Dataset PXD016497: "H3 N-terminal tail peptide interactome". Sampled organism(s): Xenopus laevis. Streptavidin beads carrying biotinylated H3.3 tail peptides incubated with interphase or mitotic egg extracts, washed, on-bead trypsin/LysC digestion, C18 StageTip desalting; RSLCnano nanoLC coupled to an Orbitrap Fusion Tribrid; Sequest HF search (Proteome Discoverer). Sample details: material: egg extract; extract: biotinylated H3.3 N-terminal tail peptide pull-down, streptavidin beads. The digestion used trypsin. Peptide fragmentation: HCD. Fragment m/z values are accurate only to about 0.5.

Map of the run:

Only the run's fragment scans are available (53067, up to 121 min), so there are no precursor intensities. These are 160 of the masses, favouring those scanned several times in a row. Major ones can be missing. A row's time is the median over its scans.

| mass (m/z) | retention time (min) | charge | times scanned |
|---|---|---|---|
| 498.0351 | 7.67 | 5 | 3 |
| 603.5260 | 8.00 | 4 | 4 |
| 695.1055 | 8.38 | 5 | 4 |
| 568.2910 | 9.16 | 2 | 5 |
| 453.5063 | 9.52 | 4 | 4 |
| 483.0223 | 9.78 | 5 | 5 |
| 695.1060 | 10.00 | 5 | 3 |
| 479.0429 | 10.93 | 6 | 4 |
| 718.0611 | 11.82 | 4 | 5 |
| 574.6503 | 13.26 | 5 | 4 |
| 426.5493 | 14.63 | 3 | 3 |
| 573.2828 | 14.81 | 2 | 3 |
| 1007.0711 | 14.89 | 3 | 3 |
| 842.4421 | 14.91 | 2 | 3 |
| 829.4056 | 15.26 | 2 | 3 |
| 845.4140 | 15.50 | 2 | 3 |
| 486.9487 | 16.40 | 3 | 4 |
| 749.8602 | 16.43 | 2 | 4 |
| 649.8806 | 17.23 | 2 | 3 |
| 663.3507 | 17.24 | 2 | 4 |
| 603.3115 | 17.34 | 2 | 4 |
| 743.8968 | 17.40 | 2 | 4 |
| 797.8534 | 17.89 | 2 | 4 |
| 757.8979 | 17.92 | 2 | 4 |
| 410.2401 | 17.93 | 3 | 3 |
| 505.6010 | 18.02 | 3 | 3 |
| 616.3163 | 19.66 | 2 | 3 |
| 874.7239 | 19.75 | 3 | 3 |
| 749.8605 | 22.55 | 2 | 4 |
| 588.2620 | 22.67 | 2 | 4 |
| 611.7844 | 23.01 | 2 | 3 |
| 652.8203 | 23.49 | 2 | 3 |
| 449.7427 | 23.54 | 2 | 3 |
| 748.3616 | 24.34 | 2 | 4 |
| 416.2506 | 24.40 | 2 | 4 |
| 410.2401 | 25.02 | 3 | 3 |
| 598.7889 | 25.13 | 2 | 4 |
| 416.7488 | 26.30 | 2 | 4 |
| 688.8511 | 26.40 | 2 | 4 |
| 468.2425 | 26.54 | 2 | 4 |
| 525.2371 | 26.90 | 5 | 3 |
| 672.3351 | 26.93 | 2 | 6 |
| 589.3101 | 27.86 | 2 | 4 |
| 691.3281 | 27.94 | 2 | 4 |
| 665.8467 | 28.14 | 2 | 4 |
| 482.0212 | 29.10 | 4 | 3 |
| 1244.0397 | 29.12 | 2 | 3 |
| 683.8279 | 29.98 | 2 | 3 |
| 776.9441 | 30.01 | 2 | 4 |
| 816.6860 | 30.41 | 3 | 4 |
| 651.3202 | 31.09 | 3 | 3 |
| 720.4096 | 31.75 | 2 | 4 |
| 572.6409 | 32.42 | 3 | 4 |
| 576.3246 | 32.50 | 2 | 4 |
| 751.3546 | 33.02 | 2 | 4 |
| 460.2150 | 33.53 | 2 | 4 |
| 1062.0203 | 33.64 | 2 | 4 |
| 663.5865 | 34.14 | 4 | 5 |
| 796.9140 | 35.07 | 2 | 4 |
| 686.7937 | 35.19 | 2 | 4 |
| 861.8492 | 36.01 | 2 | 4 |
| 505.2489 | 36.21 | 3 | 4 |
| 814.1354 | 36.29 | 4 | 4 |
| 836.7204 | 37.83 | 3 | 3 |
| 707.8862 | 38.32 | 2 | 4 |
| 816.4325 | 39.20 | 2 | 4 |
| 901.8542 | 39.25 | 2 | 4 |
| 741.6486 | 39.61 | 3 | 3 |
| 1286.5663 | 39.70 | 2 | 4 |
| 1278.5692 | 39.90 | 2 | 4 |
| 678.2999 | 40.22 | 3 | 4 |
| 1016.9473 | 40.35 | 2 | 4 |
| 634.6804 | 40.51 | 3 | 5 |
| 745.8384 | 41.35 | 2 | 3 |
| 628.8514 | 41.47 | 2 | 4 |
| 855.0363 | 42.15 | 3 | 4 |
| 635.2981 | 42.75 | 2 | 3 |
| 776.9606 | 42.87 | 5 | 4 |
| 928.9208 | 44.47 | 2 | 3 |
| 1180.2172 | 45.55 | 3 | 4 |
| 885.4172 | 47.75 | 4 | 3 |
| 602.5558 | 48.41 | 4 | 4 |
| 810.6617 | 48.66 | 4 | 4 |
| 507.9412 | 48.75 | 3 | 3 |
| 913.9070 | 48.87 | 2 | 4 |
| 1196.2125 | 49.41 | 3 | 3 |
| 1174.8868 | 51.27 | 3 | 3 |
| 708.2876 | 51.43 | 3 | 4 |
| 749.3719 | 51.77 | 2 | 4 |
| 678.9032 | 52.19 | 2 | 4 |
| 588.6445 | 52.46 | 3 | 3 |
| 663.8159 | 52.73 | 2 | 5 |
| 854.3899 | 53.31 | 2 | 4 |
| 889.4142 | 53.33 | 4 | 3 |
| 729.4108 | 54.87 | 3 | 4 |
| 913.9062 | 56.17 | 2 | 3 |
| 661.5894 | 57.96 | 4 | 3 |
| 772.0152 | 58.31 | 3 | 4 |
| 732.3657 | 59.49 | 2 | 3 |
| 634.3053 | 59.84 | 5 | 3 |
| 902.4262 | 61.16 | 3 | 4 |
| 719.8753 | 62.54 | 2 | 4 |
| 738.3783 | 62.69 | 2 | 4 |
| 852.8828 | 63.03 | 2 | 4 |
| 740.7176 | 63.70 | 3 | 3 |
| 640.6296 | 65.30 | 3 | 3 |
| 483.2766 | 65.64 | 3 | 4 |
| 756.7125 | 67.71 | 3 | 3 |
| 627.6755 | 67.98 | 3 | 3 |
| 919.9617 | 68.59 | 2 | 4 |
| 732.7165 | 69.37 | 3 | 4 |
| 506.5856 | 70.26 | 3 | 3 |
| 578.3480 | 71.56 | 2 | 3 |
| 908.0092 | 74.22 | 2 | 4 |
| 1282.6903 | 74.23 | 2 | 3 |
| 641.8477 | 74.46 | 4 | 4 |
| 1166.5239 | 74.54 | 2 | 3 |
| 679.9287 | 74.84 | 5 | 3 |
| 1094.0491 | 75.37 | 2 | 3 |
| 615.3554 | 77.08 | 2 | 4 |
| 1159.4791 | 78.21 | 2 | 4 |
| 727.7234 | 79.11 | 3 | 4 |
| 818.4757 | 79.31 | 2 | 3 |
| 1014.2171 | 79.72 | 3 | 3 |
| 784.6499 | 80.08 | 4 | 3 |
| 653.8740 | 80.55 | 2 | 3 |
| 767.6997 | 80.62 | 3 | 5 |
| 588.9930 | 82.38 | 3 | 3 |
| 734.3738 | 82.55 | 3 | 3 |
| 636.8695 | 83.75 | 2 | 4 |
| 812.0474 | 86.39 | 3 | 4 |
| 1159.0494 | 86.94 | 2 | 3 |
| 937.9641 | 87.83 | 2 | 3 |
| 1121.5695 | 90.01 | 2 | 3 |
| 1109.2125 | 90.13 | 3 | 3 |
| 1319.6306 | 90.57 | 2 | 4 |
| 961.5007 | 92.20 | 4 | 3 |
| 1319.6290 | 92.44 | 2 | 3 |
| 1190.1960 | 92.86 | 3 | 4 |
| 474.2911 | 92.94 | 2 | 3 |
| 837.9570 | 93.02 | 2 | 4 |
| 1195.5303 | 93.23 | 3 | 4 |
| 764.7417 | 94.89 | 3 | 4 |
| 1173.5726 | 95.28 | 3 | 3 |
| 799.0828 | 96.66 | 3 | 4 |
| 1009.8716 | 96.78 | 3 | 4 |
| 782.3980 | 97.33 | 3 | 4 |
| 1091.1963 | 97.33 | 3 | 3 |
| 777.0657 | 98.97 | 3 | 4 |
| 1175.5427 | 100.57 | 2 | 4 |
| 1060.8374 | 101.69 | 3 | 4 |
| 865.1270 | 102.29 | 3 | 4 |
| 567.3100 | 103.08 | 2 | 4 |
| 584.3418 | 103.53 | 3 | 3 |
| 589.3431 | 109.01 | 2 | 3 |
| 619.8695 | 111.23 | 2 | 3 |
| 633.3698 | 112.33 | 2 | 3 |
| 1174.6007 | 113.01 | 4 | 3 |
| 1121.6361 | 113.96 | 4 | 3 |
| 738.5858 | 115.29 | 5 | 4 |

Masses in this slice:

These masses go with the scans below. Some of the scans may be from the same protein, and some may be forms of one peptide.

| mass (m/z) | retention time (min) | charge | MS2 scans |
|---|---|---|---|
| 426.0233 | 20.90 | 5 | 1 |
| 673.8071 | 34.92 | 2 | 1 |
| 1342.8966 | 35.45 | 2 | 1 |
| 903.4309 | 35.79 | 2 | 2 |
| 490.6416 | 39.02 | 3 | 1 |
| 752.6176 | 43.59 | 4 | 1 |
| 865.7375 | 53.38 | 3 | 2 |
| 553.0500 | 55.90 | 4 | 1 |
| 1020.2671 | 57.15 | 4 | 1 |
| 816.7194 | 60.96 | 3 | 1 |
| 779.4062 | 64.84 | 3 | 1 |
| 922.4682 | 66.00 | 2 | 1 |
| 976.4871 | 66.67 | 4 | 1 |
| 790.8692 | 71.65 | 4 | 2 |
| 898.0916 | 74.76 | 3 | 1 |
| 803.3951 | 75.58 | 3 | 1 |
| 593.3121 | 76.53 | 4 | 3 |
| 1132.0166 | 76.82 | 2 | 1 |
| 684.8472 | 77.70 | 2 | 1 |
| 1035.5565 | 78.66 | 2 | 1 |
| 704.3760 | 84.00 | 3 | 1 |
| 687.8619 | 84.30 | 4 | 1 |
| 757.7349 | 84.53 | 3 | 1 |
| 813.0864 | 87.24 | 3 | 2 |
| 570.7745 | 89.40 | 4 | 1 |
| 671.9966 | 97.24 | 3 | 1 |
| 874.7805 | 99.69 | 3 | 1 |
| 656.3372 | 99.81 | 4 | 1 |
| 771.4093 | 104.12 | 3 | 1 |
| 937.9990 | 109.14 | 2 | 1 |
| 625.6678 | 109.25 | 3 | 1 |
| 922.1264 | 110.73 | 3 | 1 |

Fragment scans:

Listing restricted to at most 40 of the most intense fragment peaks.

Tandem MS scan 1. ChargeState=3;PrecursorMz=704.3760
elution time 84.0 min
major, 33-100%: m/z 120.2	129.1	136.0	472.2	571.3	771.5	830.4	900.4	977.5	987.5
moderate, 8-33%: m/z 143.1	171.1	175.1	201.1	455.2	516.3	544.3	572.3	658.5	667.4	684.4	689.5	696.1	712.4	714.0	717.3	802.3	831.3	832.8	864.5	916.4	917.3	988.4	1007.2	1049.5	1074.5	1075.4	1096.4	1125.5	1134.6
What each peak is: 175.1 (y(1)), 472.2 (y(4)), 571.3 (y(5)), 684.4 (y(6)), 771.5 (y(7)), 900.4 (y(8)), 987.5 (y(9)), 1134.6 (y(10)), 717.3 (b(7)), 830.4 (b(8)), 977.5 (b(9)), 455.2 (y(4)-NH3), 667.4 (y(6)-NH3), 171.1 (b(2)-H2O), 120.2 (immonium F), 572.3 (y(5) isotope), 831.3 (b(8) isotope), 988.4 (y(9) isotope)
Peptide matches:
1. STSRDAVLFFSESLVPTVR	0.99
From: EIF-2-alpha kinase activator GCN1 (gcn1.L, A0A1L8I066)

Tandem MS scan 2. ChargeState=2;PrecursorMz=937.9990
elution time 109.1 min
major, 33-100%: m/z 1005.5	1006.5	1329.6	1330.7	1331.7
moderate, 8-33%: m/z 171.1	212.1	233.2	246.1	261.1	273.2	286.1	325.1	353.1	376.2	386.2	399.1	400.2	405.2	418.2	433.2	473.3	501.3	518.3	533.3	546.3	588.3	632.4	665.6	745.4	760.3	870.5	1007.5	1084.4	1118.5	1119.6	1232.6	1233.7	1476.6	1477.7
What each peak is: 246.1 (y(2)), 418.2 (y(4)), 533.3 (y(5)), 632.4 (y(6)), 745.4 (y(7)), 1005.5 (y(9)), 1118.5 (y(10)), 1232.6 (y(11)), 1329.6 (y(12)), 665.6 (y(12)^2+), 1476.6 (y(13)), 171.1 (b(2)), 399.1 (b(4)), 546.3 (b(5)), 870.5 (b(8)), 1006.5 (y(9) isotope), 1119.6 (y(10) isotope), 1233.7 (y(11) isotope), 1477.7 (y(13) isotope)
Peptide matches:
1. LGLDFPNLPYLVDGDVK	0.99
From: Glutathione S-transferase (gstm1.S, Q7SZ23)

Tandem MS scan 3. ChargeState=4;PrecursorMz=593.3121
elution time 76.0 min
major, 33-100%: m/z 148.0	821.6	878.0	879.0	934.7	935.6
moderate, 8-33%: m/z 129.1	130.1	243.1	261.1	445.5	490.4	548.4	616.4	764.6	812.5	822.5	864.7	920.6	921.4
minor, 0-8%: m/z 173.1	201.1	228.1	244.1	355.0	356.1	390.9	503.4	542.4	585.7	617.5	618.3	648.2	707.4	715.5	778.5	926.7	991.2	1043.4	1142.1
What each peak is: 148.0 (y(1)), 261.1 (y(2)), 503.4 (y(4)), 616.4 (y(5)), 228.1 (b(2)), 490.4 (b(4)), 715.5 (b(6)), 821.6 (b(14)^2+), 548.4 (b(14)^3+), 878.0 (b(15)^2+), 934.7 (b(16)^2+), 130.1 (y(1)-H2O), 243.1 (y(2)-H2O), 812.5 (b(7)-H2O or b(14)-H2O^2+)
Peptide matches:
1. KVYVKPDMHLEGEDLLLEIE	0.99
From: Pyruvate carboxylase (LOC108715122, A0A1L8GCZ4)

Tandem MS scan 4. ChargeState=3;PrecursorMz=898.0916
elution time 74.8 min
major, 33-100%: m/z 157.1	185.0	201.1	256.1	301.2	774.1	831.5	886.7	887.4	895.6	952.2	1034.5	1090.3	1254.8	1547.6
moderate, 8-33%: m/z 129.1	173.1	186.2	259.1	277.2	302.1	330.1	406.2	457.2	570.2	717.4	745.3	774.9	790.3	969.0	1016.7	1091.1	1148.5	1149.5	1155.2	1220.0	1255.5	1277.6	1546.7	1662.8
What each peak is: 301.2 (y(3)), 457.2 (y(4)), 570.2 (y(5)), 717.4 (y(6)), 1034.5 (y(9)), 1148.5 (y(10)), 1277.6 (y(11)), 745.3 (y(13)^2+), 1546.7 (y(14)), 774.1 (y(14)^2+), 831.5 (y(15)^2+), 895.6 (y(16)^2+), 952.2 (y(17)^2+), 1016.7 (y(18)^2+), 1090.3 (y(19)^2+), 1254.8 (y(22)^2+), 185.0 (b(2)), 256.1 (b(3)), 790.3 (b(7)), 157.1 (a(2)), 1149.5 (y(10) isotope)
Peptide matches:
1. ALAEEFEIQDGPDENGEMFLRPGK	0.99
From: Cytochrome c1, heme protein, mitochondrial (cyc1.L, Q7ZX80)

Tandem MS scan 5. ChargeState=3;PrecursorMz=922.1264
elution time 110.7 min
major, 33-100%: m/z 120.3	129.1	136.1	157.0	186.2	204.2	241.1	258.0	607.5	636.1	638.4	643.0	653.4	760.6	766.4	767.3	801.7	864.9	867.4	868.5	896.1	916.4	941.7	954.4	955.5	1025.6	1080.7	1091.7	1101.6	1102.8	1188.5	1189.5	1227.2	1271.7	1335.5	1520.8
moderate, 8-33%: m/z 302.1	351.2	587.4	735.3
What each peak is: 204.2 (y(2)), 351.2 (y(3)), 638.4 (y(6)), 766.4 (y(8)), 867.4 (y(9)), 954.4 (y(10)), 1101.6 (y(11)), 1188.5 (y(12)), 760.6 (y(15)^2+), 302.1 (b(3)), 129.1 (y(1)-H2O), 955.5 (y(10) isotope), 1189.5 (y(12) isotope)
Peptide matches:
1. VDSSTLSLIGSGGAPSFSFSTGASSLFGK	0.90
From: Nuclear pore complex protein Nup50 (nup50.S, Q6DCU3)

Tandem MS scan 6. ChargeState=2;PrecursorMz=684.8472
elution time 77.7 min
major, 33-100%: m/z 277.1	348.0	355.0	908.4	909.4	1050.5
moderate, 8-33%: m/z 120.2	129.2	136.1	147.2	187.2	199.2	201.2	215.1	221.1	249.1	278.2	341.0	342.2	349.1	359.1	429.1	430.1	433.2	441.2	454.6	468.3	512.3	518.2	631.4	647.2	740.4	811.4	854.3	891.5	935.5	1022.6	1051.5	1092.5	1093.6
What each peak is: 147.2 (y(1)), 278.2 (y(2)), 441.2 (y(3)), 512.3 (y(4)), 740.4 (y(6)), 811.4 (y(7)), 908.4 (y(8)), 1092.5 (y(10)), 277.1 (b(2)), 348.0 (b(3)), 249.1 (a(2)), 433.2 (a(4)), 136.1 (immonium Y), 909.4 (y(8) isotope)
Peptide matches:
1. FEALPAIDAYMK	0.99
From: Glutathione S-transferase (gstm1.S, Q7SZ23)

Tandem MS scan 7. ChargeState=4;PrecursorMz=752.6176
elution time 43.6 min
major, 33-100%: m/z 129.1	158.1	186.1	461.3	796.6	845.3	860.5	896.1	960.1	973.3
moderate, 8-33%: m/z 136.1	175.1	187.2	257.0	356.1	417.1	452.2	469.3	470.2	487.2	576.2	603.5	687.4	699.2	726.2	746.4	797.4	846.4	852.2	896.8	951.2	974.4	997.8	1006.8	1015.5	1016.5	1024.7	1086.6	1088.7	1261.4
What each peak is: 461.3 (y(3)), 576.2 (y(4)), 845.3 (y(7)), 973.3 (y(8)), 1086.6 (y(9)), 687.4 (y(12)^2+), 796.6 (y(14)^2+), 860.5 (y(15)^2+), 896.1 (y(16)^2+), 960.1 (y(17)^2+), 1088.7 (y(19)^2+), 726.2 (y(19)^3+), 1261.4 (y(23)^2+), 186.1 (b(2)), 487.2 (b(5)), 129.1 (y(1)-H2O), 951.2 (y(17)-H2O^2+), 356.1 (b(4)-H2O), 469.3 (b(5)-H2O), 158.1 (a(2)), 846.4 (y(7) isotope), 974.4 (y(8) isotope)
Peptide matches:
1. NASTINSGSQ(deam)QQAQSMSSIIKPGDDWKK	0.40
2. NASTIN(deam)SGSQQQAQSMSSIIKPGDDWKK	0.20
3. NASTINSGSQQ(deam)QAQSMSSIIKPGDDWKK	0.15
4. NASTINSGSQQQ(deam)AQSMSSIIKPGDDWKK	0.05
From: ATP-dependent RNA helicase ddx6 (ddx6, P54824), if the peptide is right

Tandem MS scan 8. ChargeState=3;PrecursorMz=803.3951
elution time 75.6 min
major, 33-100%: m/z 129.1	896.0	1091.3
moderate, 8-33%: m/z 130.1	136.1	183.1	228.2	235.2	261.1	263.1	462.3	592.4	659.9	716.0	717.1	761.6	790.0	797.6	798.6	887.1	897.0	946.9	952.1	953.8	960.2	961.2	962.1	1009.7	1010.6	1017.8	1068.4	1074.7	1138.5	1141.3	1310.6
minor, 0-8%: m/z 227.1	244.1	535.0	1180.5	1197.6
Against scan 3, this peptide measures about 37.94 Da heavier. The peaks in common include scan 3's b(2) and y(2). Shifted by that mass, divided by the ion's charge: that scan's b(16)^2+ to 953.8.
What each peak is: 261.1 (y(2)), 1068.4 (y(9)), 1197.6 (y(10)), 1310.6 (y(11)), 790.0 (y(13)^2+), 896.0 (y(15)^2+), 960.2 (y(16)^2+), 1009.7 (y(17)^2+), 1091.3 (y(18)^2+), 228.2 (b(2)), 953.8 (b(16)^2+), 1074.7 (b(18)^2+), 244.1 (y(2)-NH3), 1180.5 (y(10)-NH3), 887.1 (y(15)-H2O^2+), 462.3 (a(4)), 797.6 (parent-H2O^3+), 136.1 (immonium Y)
Peptide matches:
1. KVYVKPDMHLEGEDLLLEIE with a calcium ion in place of two protons (+37.947 Da) (unlocalised)	0.90
From: Pyruvate carboxylase (LOC108715122, A0A1L8GCZ4)

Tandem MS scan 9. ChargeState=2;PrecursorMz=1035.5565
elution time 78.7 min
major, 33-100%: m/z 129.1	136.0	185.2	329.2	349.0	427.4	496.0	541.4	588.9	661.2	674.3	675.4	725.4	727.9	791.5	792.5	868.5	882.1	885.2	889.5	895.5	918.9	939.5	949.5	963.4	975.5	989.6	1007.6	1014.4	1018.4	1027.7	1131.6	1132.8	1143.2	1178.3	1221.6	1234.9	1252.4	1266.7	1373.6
What each peak is: 349.0 (y(3)), 674.3 (y(6)), 889.5 (y(8)), 1018.4 (y(9)), 1131.6 (y(10)), 185.2 (b(2)), 939.5 (b(9)), 129.1 (y(1)-H2O)
Peptide matches:
1. ALQSAVQQLLESQPEVTTK	0.90
From: a variant or close relative of EIF-2-alpha kinase activator GCN1 (gcn1.L, A0A1L8I066)

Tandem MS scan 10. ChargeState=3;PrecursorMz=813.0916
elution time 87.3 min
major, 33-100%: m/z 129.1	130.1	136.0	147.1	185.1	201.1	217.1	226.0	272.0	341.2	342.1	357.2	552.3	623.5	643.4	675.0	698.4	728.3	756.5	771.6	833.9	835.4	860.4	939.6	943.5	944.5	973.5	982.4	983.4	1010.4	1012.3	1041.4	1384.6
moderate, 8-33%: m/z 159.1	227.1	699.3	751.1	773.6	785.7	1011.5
What each peak is: 147.1 (y(1)), 357.2 (y(3)), 698.4 (y(6)), 835.4 (y(7)), 982.4 (y(8)), 943.5 (y(17)^2+), 1012.3 (y(18)^2+), 675.0 (y(18)^3+), 756.5 (y(20)^3+), 552.3 (b(5)), 1010.4 (b(10)), 728.3 (b(14)^2+), 1041.4 (b(19)^2+), 129.1 (y(1)-H2O), 699.3 (y(6) isotope), 983.4 (y(8) isotope)
Peptide matches:
1. GLPFHASGQDIANFFHPIMPLK	0.90
From: G-rich sequence factor 1 isoform X1 (grsf1.L, A0A8J1LUL8)

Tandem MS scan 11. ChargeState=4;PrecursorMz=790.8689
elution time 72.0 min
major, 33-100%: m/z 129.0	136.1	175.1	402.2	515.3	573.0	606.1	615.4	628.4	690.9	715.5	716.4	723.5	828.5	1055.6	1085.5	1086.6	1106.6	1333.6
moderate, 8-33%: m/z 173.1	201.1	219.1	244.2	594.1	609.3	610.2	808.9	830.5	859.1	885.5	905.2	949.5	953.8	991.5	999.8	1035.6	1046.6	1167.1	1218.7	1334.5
What each peak is: 175.1 (y(1)), 201.1 (y(3)^2+), 628.4 (y(5)), 715.5 (y(6)), 828.5 (y(7)), 885.5 (y(8)), 402.2 (b(7)^2+), 1035.6 (b(18)^2+), 690.9 (b(18)^3+), 1167.1 (b(21)^2+), 716.4 (y(6) isotope)
Peptide matches:
1. QHHSEALSFGSSWEVEEECCGISVQILR	0.90
From: PH domain leucine-rich repeat-containing protein phosphatase 2 (XELAEV_18004713mg, A0AA97PZA0)

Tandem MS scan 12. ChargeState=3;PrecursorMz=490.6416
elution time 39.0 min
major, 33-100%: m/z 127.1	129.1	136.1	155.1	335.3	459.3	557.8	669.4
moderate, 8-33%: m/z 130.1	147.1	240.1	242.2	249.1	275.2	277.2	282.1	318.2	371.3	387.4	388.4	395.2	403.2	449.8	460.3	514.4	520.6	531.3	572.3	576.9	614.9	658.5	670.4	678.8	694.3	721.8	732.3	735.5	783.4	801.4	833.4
What each peak is: 147.1 (y(1)), 275.2 (y(2)), 459.3 (y(4)), 572.3 (y(5)), 669.4 (y(6)), 335.3 (y(6)^2+), 520.6 (y(9)^2+), 576.9 (y(10)^2+), 658.5 (y(11)^2+), 155.1 (b(2)), 318.2 (b(3)), 801.4 (b(7)), 449.8 (b(8)^2+), 129.1 (y(1)-H2O), 371.3 (y(3)-NH3), 783.4 (b(7)-H2O), 127.1 (a(2)), 136.1 (immonium Y)
Peptide matches:
1. GPYLEKLPIALKK	0.99
From: Glutathione S-transferase (gstm1.S, Q7SZ23)

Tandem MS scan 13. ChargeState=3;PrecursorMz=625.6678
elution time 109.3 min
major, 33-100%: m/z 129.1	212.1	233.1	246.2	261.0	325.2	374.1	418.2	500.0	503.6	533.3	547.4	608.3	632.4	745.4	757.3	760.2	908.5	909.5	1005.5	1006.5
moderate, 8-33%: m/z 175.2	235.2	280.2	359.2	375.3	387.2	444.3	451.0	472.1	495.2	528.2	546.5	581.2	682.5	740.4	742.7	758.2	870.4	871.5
Same neutral mass as scan 2, in a different charge state and at about the same time. Shared peaks include that scan's b(8), y(2), y(4), y(5), y(6), y(7) and y(9).
What each peak is: 246.2 (y(2)), 418.2 (y(4)), 533.3 (y(5)), 632.4 (y(6)), 745.4 (y(7)), 908.5 (y(8)), 1005.5 (y(9)), 503.6 (y(9)^2+), 757.3 (b(7)), 870.4 (b(8)), 129.1 (y(1)-H2O), 528.2 (b(5)-H2O), 740.4 (b(7)-NH3), 758.2 (b(7) isotope), 909.5 (y(8) isotope), 1006.5 (y(9) isotope)
Peptide matches:
1. LGLDFPNLPYLVDGDVK	0.99
From: Glutathione S-transferase (gstm1.S, Q7SZ23)

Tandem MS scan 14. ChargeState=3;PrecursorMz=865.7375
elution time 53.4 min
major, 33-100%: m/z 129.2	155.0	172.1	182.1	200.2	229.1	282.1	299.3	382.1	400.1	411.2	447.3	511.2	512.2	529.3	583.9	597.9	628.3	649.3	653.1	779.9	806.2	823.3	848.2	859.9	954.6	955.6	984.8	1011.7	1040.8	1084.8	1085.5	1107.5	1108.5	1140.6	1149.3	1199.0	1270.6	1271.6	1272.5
What each peak is: 447.3 (y(3)), 806.2 (y(6)), 1107.5 (y(9)), 1270.6 (y(10)), 954.6 (y(16)^2+), 1084.8 (y(18)^2+), 1149.3 (y(19)^2+), 1199.0 (y(20)^2+), 823.3 (y(21)^3+), 200.2 (b(2)), 299.3 (b(3)), 129.2 (y(1)-H2O), 172.1 (a(2)), 859.9 (parent-H2O^3+), 1271.6 (y(10) isotope)
Peptide matches:
1. QAVEFLSNEGHIYSTIDDEHYK	0.90
From: Replication protein A 32 kDa subunit-A (rpa2-a, Q6IP18)

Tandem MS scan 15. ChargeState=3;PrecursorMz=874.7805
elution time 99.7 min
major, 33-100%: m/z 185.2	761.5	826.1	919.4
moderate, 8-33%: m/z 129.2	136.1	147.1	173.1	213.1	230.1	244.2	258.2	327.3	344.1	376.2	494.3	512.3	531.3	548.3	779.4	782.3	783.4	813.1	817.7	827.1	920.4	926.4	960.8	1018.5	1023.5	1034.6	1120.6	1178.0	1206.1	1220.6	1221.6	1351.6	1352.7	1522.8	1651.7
What each peak is: 147.1 (y(1)), 376.2 (y(3)), 548.3 (y(5)), 782.3 (y(7)), 919.4 (y(8)), 1018.5 (y(9)), 1220.6 (y(11)), 1351.6 (y(12)), 761.5 (y(14)^2+), 826.1 (y(15)^2+), 960.8 (y(18)^2+), 213.1 (b(2)), 327.3 (b(3)), 258.2 (y(2)-NH3), 531.3 (y(5)-NH3), 185.2 (a(2)), 129.2 (y(1)-H2O or y(2)-H2O^2+), 136.1 (immonium Y), 1352.7 (y(12) isotope)
Peptide matches:
1. VINDNFGIVEGLMTTVHAYTATQK	0.99
From: Glyceraldehyde-3-phosphate dehydrogenase (gapdh.L, Q8AY70)

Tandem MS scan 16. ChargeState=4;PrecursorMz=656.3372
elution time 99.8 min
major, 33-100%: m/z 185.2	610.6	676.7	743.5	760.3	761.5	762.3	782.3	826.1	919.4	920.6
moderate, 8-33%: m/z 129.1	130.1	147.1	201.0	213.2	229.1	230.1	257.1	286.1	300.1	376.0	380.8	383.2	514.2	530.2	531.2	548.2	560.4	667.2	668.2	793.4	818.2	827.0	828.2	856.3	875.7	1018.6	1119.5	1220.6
The same neutral mass as scan 15, at another charge and at about the same time. Shared peaks include scan 15's y(3), y(5), y(7), y(8), y(9), y(11), y(14)^2+ and y(15)^2+.
What each peak is: 147.1 (y(1)), 376.0 (y(3)), 548.2 (y(5)), 782.3 (y(7)), 919.4 (y(8)), 1018.6 (y(9)), 1119.5 (y(10)), 560.4 (y(10)^2+), 1220.6 (y(11)), 676.7 (y(12)^2+), 761.5 (y(14)^2+), 826.1 (y(15)^2+), 875.7 (y(16)^2+), 213.2 (b(2)), 760.3 (b(7)), 380.8 (b(7)^2+), 257.1 (y(2)-H2O), 530.2 (y(5)-H2O), 667.2 (y(12)-H2O^2+), 856.3 (b(8)-NH3), 743.5 (b(14)-H2O^2+), 185.2 (a(2)), 129.1 (y(1)-H2O or y(2)-H2O^2+)
Peptide matches:
1. VINDNFGIVEGLMTTVHAYTATQK	0.99
From: Glyceraldehyde-3-phosphate dehydrogenase (gapdh.L, Q8AY70)

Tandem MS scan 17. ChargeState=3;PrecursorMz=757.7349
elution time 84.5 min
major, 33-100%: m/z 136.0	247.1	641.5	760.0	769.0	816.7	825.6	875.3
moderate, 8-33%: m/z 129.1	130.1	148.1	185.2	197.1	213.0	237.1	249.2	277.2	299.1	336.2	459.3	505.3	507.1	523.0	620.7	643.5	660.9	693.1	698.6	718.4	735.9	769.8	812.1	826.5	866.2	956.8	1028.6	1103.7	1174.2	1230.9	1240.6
What each peak is: 148.1 (y(1)), 247.1 (y(2)), 237.1 (b(2)), 336.2 (b(3)), 660.9 (b(13)^2+), 718.4 (b(14)^2+), 769.0 (b(15)^2+), 825.6 (b(16)^2+), 956.8 (b(18)^2+), 505.3 (y(4)-H2O), 760.0 (b(15)-H2O^2+), 816.7 (b(16)-H2O^2+), 866.2 (b(17)-H2O^2+), 875.3 (b(17)^2+ or y(16)^2+), 136.0 (immonium Y)
Peptide matches:
1. VHVADNGLKTDIGDTLVYIVE	0.99
From: Leucine--tRNA ligase, cytoplasmic (lars1.L, Q6AX83)

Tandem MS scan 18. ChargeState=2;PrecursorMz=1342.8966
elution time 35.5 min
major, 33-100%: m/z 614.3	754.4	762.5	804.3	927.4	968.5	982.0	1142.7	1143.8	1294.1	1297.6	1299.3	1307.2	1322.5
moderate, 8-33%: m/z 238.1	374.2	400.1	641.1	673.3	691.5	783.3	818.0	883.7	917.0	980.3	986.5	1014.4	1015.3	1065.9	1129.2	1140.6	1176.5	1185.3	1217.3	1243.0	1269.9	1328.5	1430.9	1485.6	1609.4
What each peak is: no assignments
Peptide matches: unknown

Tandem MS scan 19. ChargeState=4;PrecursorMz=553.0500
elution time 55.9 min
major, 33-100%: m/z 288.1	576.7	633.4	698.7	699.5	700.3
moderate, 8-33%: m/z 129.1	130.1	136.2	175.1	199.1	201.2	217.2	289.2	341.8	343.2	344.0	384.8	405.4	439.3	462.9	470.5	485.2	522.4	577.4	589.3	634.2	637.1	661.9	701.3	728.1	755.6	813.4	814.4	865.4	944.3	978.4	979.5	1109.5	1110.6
What each peak is: 175.1 (y(1)), 288.1 (y(2)), 405.4 (y(6)^2+), 462.9 (y(7)^2+), 576.7 (y(9)^2+), 633.4 (y(10)^2+), 698.7 (y(11)^2+), 755.6 (y(12)^2+), 485.2 (b(5)), 813.4 (b(8)), 944.3 (b(9)), 814.4 (b(8) isotope)
Peptide matches:
1. KLDAGSQLMLIDDLHRDIR	0.99
From: EIF-2-alpha kinase activator GCN1 (gcn1.L, A0A1L8I066)

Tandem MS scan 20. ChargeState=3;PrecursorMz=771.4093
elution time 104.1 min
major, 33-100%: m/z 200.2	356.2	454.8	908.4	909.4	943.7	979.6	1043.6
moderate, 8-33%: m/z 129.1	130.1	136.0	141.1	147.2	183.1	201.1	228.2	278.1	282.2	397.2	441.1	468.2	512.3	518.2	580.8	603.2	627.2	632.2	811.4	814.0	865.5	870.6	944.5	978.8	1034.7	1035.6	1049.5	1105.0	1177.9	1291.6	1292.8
Against scan 6, this peptide measures about 943.53 Da heavier. Shared peaks include that scan's y(1), y(2), y(3), y(4), y(7) and y(8). Shifted by that mass: scan 6's b(3) to 1291.6 (b(11) here).
What each peak is: 147.2 (y(1)), 278.1 (y(2)), 441.1 (y(3)), 512.3 (y(4)), 627.2 (y(5)), 811.4 (y(7)), 908.4 (y(8)), 454.8 (y(8)^2+), 943.7 (y(16)^2+), 978.8 (y(17)^2+), 228.2 (b(2)), 356.2 (b(3)), 1291.6 (b(11)), 129.1 (y(1)-H2O), 200.2 (a(2)), 136.0 (immonium Y), 909.4 (y(8) isotope)
Peptide matches:
1. NLQAFLTRFEALPAIDAYMK	0.99
From: Glutathione S-transferase (gstm1.S, Q7SZ23)

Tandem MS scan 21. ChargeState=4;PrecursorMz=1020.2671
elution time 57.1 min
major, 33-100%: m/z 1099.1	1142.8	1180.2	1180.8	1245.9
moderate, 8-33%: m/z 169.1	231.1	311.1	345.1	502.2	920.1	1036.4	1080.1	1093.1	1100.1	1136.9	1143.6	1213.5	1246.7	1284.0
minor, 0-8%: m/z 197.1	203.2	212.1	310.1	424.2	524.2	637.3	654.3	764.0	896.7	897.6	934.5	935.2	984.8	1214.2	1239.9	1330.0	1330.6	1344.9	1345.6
What each peak is: 502.2 (y(4)), 764.0 (y(15)^2+), 920.1 (y(19)^2+), 1180.2 (y(35)^3+), 231.1 (b(2)), 345.1 (b(3)), 654.3 (b(6)), 1036.4 (b(32)^3+), 424.2 (b(4)-H2O), 524.2 (b(5)-NH3), 637.3 (b(6)-NH3), 203.2 (a(2))
Peptide matches:
1. TENPVLMGMSSQN(deam)GQLRGPLKPSAGPGGGGTQTQQINQLK	0.25
From: ATP-dependent RNA helicase ddx6 (ddx6, P54824), if the peptide is right

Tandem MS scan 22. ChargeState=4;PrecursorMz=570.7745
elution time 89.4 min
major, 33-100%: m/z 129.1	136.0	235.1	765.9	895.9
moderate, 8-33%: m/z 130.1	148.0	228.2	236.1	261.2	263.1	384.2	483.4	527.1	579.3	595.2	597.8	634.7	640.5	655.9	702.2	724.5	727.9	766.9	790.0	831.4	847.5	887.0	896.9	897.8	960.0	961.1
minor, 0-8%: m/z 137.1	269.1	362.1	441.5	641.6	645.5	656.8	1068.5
Compared with scan 8, the neutral mass is about 128.09 Da lighter. Shared peaks include that scan's y(2), y(9), y(13)^2+, y(15)^2+ and y(16)^2+.
What each peak is: 148.0 (y(1)), 261.2 (y(2)), 1068.5 (y(9)), 724.5 (y(12)^2+), 790.0 (y(13)^2+), 847.5 (y(14)^2+), 895.9 (y(15)^2+), 960.0 (y(16)^2+), 640.5 (y(16)^3+), 727.9 (y(18)^3+), 263.1 (b(2)), 702.2 (b(6)), 887.0 (y(15)-H2O^2+), 597.8 (b(10)-H2O^2+), 235.1 (a(2)), 136.0 (immonium Y)
Peptide matches:
1. VYVKPDMHLEGEDLLLEIE + a calcium ion in place of two protons (+37.947 Da) (site open)	0.90
From: Pyruvate carboxylase (LOC108715122, A0A1L8GCZ4)

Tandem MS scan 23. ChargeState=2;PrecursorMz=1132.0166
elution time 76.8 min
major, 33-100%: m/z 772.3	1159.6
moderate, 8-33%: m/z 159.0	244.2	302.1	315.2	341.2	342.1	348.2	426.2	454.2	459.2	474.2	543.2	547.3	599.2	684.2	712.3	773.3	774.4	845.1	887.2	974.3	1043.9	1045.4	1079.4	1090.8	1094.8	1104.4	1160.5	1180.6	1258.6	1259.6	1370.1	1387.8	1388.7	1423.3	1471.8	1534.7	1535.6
What each peak is: 348.2 (y(3)), 547.3 (y(5)), 772.3 (y(7)), 1045.4 (y(10)), 1159.6 (y(11)), 1258.6 (y(12)), 1387.8 (y(13)), 1534.7 (y(14)), 302.1 (b(2)), 1104.4 (b(9)), 459.2 (y(4)-NH3), 599.2 (b(5)-NH3), 712.3 (b(6)-NH3), 474.2 (a(4)), 773.3 (y(7) isotope), 1160.5 (y(11) isotope), 1259.6 (y(12) isotope), 1388.7 (y(13) isotope), 1535.6 (y(14) isotope)
Peptide matches:
1. WDAENLFEVNASDPQAQNSK	0.99
From: Leucine--tRNA ligase, cytoplasmic (lars1.L, Q6AX83)

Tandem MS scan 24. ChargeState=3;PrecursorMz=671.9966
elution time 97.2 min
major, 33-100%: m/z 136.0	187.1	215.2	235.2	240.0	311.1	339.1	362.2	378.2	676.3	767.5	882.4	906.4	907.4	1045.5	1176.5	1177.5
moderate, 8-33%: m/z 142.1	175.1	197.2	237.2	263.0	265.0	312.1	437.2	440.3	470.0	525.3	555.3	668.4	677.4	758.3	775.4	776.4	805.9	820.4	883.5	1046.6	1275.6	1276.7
What each peak is: 175.1 (y(1)), 440.3 (y(3)), 555.3 (y(4)), 668.4 (y(5)), 767.5 (y(6)), 882.4 (y(7)), 1045.5 (y(8)), 1176.5 (y(9)), 1275.6 (y(10)), 215.2 (b(2)), 378.2 (b(3)), 197.2 (b(2)-H2O), 820.4 (b(7)-H2O), 187.1 (a(2)), 136.0 (immonium Y), 883.5 (y(7) isotope), 1046.6 (y(8) isotope), 1177.5 (y(9) isotope), 1276.7 (y(10) isotope)
Peptide matches:
1. ITYVDFVMYDVLDQHR	0.99
From: Glutathione S-transferase (gstm1.S, Q7SZ23)

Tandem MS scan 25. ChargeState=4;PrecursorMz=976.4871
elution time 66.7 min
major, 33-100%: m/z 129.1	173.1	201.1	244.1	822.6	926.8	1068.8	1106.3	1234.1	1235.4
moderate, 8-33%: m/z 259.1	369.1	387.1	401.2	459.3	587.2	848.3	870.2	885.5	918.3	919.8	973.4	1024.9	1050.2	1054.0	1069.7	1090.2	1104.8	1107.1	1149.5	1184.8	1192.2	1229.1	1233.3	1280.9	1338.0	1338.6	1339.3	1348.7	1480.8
What each peak is: 244.1 (y(2)), 848.3 (y(8)), 1348.7 (y(12)), 1184.8 (y(21)^2+), 1233.3 (y(22)^2+), 822.6 (y(22)^3+), 1338.6 (y(24)^2+), 1068.8 (y(29)^3+), 1106.3 (y(30)^3+), 1192.2 (y(32)^3+), 1235.4 (y(33)^3+), 201.1 (b(2)), 459.3 (b(4)), 587.2 (b(5)), 1280.9 (y(23)-H2O^2+), 173.1 (a(2)), 1024.9 (b(19)-H2O^2+ or b(19)-NH3^2+), 1229.1 (b(22)^2+ or y(33)-H2O^3+)
Peptide matches:
1. SIEEQLGTEIKPIPSSIDKNLYVAEYHSESGEDKP	0.90
From: ATP-dependent RNA helicase ddx6 (ddx6, P54824)

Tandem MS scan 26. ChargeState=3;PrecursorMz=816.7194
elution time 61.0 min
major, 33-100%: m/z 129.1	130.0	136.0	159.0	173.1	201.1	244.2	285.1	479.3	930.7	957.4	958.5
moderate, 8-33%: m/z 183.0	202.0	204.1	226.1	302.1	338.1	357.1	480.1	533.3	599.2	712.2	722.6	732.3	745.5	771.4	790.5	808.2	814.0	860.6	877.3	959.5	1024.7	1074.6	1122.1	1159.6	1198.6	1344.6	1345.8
Compared with scan 23, this peptide measures about 185.12 Da heavier. Shared peaks include scan 23's b(2). Shifted by that mass: scan 23's y(3) to 533.3 (y(5) here), y(5) to 732.3 (y(7) here), y(7) to 957.4 (y(9) here), y(11) to 1344.6 (y(13) here).
What each peak is: 204.1 (y(2)), 533.3 (y(5)), 732.3 (y(7)), 957.4 (y(9)), 479.3 (y(9)^2+), 1159.6 (y(11)), 1344.6 (y(13)), 722.6 (y(14)^2+), 302.1 (b(2)), 129.1 (y(1)-H2O), 599.2 (b(5)-NH3), 712.2 (b(6)-NH3), 860.6 (y(16)^2+ or y(8)), 159.0 (immonium W), 1345.8 (y(13) isotope)
Peptide matches:
1. WDAENLFEVNASDPQAQNSKGK	0.90
From: Leucine--tRNA ligase, cytoplasmic (lars1.L, Q6AX83)

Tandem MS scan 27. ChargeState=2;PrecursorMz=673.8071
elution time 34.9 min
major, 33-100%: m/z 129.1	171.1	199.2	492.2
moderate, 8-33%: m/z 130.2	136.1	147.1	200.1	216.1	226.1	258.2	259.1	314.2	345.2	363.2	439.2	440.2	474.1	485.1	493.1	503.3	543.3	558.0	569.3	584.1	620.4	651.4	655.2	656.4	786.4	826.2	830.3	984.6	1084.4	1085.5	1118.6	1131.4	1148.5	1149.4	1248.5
What each peak is: 363.2 (y(3)), 1148.5 (y(10)), 199.2 (b(2)), 314.2 (b(3)), 984.6 (b(9)), 258.2 (y(2)-H2O), 259.1 (y(2)-NH3), 345.2 (y(3)-H2O), 1131.4 (y(10)-NH3), 171.1 (a(2)), 1149.4 (y(10) isotope)
Peptide matches:
1. VVDLM(ox)AHMASQE	0.75
2. VVDLMAHM(ox)ASQE	0.15
From: Glyceraldehyde-3-phosphate dehydrogenase (gapdh.L, Q8AY70)

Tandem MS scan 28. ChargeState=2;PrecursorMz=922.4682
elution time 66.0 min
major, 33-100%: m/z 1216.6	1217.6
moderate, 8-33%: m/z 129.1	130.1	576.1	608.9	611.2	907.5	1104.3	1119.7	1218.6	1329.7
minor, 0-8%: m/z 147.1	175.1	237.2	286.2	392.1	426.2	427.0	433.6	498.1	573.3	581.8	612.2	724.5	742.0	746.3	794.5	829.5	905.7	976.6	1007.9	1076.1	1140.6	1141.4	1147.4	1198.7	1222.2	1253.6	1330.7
What each peak is: 175.1 (y(1)), 794.5 (y(7)), 907.5 (y(8)), 1119.7 (y(10)), 1216.6 (y(11)), 608.9 (y(11)^2+), 1329.7 (y(12)), 1198.7 (y(11)-H2O), 426.2 (b(5)-H2O), 427.0 (b(5)-NH3), 498.1 (b(6)-NH3), 611.2 (b(7)-NH3), 612.2 (b(7)-NH3 isotope), 1217.6 (y(11) isotope), 1330.7 (y(12) isotope)
Peptide matches:
1. ASNNGALPPDLSYIANAR	0.90
From: Cytochrome c1, heme protein, mitochondrial (cyc1.L, Q7ZX80)

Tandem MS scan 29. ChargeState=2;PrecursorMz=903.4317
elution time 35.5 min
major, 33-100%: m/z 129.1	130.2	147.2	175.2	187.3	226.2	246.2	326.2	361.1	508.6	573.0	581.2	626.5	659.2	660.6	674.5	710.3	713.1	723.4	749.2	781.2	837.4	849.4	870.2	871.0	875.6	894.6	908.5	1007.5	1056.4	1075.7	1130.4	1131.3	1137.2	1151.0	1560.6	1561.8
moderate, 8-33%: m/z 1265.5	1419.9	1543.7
What each peak is: 147.2 (y(1)), 246.2 (y(2)), 361.1 (y(3)), 129.1 (b(2)), 626.5 (b(7)), 1130.4 (b(11)), 1560.6 (b(14)), 723.4 (b(8)-H2O or b(13)^2+), 894.6 (parent-H2O^2+), 1131.3 (b(11) isotope)
Peptide matches:
1. AGVRGGQDQFNWEDVK	0.99
From: Uncharacterized protein LOC100381080 (c6h1orf35.L, Q32NX2)

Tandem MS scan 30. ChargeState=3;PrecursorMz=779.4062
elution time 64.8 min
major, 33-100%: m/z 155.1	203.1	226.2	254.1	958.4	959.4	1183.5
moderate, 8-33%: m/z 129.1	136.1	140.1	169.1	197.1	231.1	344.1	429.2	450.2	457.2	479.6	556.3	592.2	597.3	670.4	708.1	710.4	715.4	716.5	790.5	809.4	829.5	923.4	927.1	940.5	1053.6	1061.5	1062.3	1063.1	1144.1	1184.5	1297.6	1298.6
What each peak is: 790.5 (y(7)), 958.4 (y(9)), 479.6 (y(9)^2+), 1183.5 (y(11)), 592.2 (y(11)^2+), 1297.6 (y(12)), 927.1 (y(17)^2+), 670.4 (y(19)^3+), 1053.6 (y(20)^2+), 231.1 (b(2)), 940.5 (b(9)), 129.1 (y(1)-H2O), 809.4 (b(8)-H2O), 203.1 (a(2)), 959.4 (y(9) isotope), 1184.5 (y(11) isotope), 1298.6 (y(12) isotope)
Peptide matches:
1. TEPGVPVFLVNPQPANGHFSTK	0.90
From: Leucine--tRNA ligase, cytoplasmic (lars1.L, Q6AX83)

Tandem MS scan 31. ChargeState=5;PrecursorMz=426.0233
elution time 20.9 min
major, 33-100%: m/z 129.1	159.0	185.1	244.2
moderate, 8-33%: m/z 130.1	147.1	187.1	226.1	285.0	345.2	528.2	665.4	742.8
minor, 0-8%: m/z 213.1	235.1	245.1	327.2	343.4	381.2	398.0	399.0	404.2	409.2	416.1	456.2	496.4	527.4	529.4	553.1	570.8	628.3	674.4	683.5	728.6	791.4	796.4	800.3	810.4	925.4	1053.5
What each peak is: 147.1 (y(1)), 244.2 (y(2)), 528.2 (y(4)), 665.4 (y(5)), 796.4 (y(6)), 925.4 (y(7)), 1053.5 (y(8)), 742.8 (y(12)^2+), 187.1 (b(2)), 527.4 (b(5)), 129.1 (y(1)-H2O), 226.1 (y(2)-H2O), 683.5 (y(11)-H2O^2+), 159.0 (a(2))
Peptide matches:
1. SVLVKDTQAMKEMHFHPK	0.99
From: Pyruvate carboxylase (LOC108715122, A0A1L8GCZ4)

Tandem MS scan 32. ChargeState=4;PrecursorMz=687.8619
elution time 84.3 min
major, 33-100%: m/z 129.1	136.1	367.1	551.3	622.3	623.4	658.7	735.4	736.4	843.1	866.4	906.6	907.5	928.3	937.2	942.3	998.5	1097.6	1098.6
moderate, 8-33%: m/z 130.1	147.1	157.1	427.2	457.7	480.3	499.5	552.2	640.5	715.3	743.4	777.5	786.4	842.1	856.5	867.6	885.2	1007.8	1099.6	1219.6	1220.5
What each peak is: 147.1 (y(1)), 367.1 (y(3)), 480.3 (y(4)), 551.3 (y(5)), 622.3 (y(6)), 735.4 (y(7)), 866.4 (y(8)), 743.4 (b(6)), 856.5 (b(7)), 998.5 (b(9)), 499.5 (b(9)^2+), 1097.6 (b(10)), 777.5 (b(14)^2+), 842.1 (b(15)^2+), 906.6 (b(16)^2+), 942.3 (b(17)^2+), 1007.8 (b(18)^2+), 1220.5 (b(23)^2+), 129.1 (y(1)-H2O), 136.1 (immonium Y), 623.4 (y(6) isotope), 736.4 (y(7) isotope), 1098.6 (b(10) isotope)
Peptide matches:
1. LSREQELAAVKQAEEEAMLAALGYK	0.99
From: Uncharacterized protein LOC100381080 (c6h1orf35.L, Q32NX2)

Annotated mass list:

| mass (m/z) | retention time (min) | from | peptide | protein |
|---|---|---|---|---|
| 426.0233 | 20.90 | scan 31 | SVLVKDTQAMKEMHFHPK | Pyruvate carboxylase (A0A1L8GCZ4) |
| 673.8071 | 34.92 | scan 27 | VVDLM(ox)AHMASQE (site uncertain) | gapdh.L |
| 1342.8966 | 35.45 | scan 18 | unassigned | - |
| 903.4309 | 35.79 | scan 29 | AGVRGGQDQFNWEDVK | c6h1orf35.L |
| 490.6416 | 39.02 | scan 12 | GPYLEKLPIALKK | gstm1.S |
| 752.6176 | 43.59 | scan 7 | NASTINSGSQ(deam)QQAQSMSSIIKPGDDWKK (only a guess) | ddx6, if the peptide is right |
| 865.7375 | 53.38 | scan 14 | QAVEFLSNEGHIYSTIDDEHYK | rpa2-a |
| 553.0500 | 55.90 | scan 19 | KLDAGSQLMLIDDLHRDIR | gcn1.L |
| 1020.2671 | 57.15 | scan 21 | TENPVLMGMSSQN(deam)GQLRGPLKPSAGPGGGGTQTQQINQLK (only a guess) | ddx6, if the peptide is right |
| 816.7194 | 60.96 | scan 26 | WDAENLFEVNASDPQAQNSKGK | lars1.L |
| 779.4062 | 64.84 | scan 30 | TEPGVPVFLVNPQPANGHFSTK | lars1.L |
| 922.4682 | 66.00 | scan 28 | ASNNGALPPDLSYIANAR | cyc1.L |
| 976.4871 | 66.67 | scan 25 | SIEEQLGTEIKPIPSSIDKNLYVAEYHSESGEDKP | ddx6 |
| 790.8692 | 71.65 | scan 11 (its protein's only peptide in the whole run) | QHHSEALSFGSSWEVEEECCGISVQILR | PH domain leucine-rich repeat-containing protein phosphatase 2 (A0AA97PZA0) (rests on one peptide) |
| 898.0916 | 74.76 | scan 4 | ALAEEFEIQDGPDENGEMFLRPGK | cyc1.L |
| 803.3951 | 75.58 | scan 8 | KVYVKPDMHLEGEDLLLEIE plus a calcium ion in place of two protons (+37.947 Da), site not determined | Pyruvate carboxylase (A0A1L8GCZ4) |
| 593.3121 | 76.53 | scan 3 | KVYVKPDMHLEGEDLLLEIE | Pyruvate carboxylase (A0A1L8GCZ4) |
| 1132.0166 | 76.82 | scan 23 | WDAENLFEVNASDPQAQNSK | lars1.L |
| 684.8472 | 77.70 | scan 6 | FEALPAIDAYMK | gstm1.S |
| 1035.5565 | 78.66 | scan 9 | ALQSAVQQLLESQPEVTTK | a variant or close relative of gcn1.L |
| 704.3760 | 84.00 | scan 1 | STSRDAVLFFSESLVPTVR | gcn1.L |
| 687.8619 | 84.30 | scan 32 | LSREQELAAVKQAEEEAMLAALGYK | c6h1orf35.L |
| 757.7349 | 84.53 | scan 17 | VHVADNGLKTDIGDTLVYIVE | lars1.L |
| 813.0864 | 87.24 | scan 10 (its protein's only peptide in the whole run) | GLPFHASGQDIANFFHPIMPLK | grsf1.L (rests on one peptide) |
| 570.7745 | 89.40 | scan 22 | VYVKPDMHLEGEDLLLEIE with a calcium ion in place of two protons (+37.947 Da) (unlocalised) | Pyruvate carboxylase (A0A1L8GCZ4) |
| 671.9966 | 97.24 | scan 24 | ITYVDFVMYDVLDQHR | gstm1.S |
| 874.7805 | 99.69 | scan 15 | VINDNFGIVEGLMTTVHAYTATQK | gapdh.L |
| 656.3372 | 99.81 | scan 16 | VINDNFGIVEGLMTTVHAYTATQK | gapdh.L |
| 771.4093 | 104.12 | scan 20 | NLQAFLTRFEALPAIDAYMK | gstm1.S |
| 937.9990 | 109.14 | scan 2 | LGLDFPNLPYLVDGDVK | gstm1.S |
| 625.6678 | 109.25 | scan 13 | LGLDFPNLPYLVDGDVK | gstm1.S |
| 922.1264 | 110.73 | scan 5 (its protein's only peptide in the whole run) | VDSSTLSLIGSGGAPSFSFSTGASSLFGK | nup50.S (rests on one peptide) |

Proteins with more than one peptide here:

- Scans 1, 9 and 19: 3 peptides of EIF-2-alpha kinase activator GCN1 (gcn1.L, A0A1L8I066) or of its close relatives.
- Scans 2, 6, 12, 13, 20 and 24: 5 peptides of Glutathione S-transferase (gstm1.S, Q7SZ23). These scans cover residues 53-69, 125-137, 153-168 and 180-199 of its 219 residues.
- Scans 3, 8, 22 and 31: 3 peptides of Pyruvate carboxylase (LOC108715122, A0A1L8GCZ4). These scans cover residues 1085-1102 and 1158-1177 of its 1177 residues.
- Scans 4 and 28: 2 peptides of Cytochrome c1, heme protein, mitochondrial (cyc1.L, Q7ZX80). These scans cover residues 131-154 and 171-188 of its 309 residues.
- Scans 15, 16 and 27: 2 peptides of Glyceraldehyde-3-phosphate dehydrogenase (gapdh.L, Q8AY70). These scans cover residues 161-184 and 322-333 of its 333 residues.
- Scans 17, 23, 26 and 30: 4 peptides of Leucine--tRNA ligase, cytoplasmic (lars1.L, Q6AX83). These scans cover residues 24-45, 1065-1086 and 1158-1178 of its 1178 residues.
- Scans 29 and 32: 2 peptides of Uncharacterized protein LOC100381080 (c6h1orf35.L, Q32NX2). These scans cover residues 7-22 and 61-85 of its 305 residues.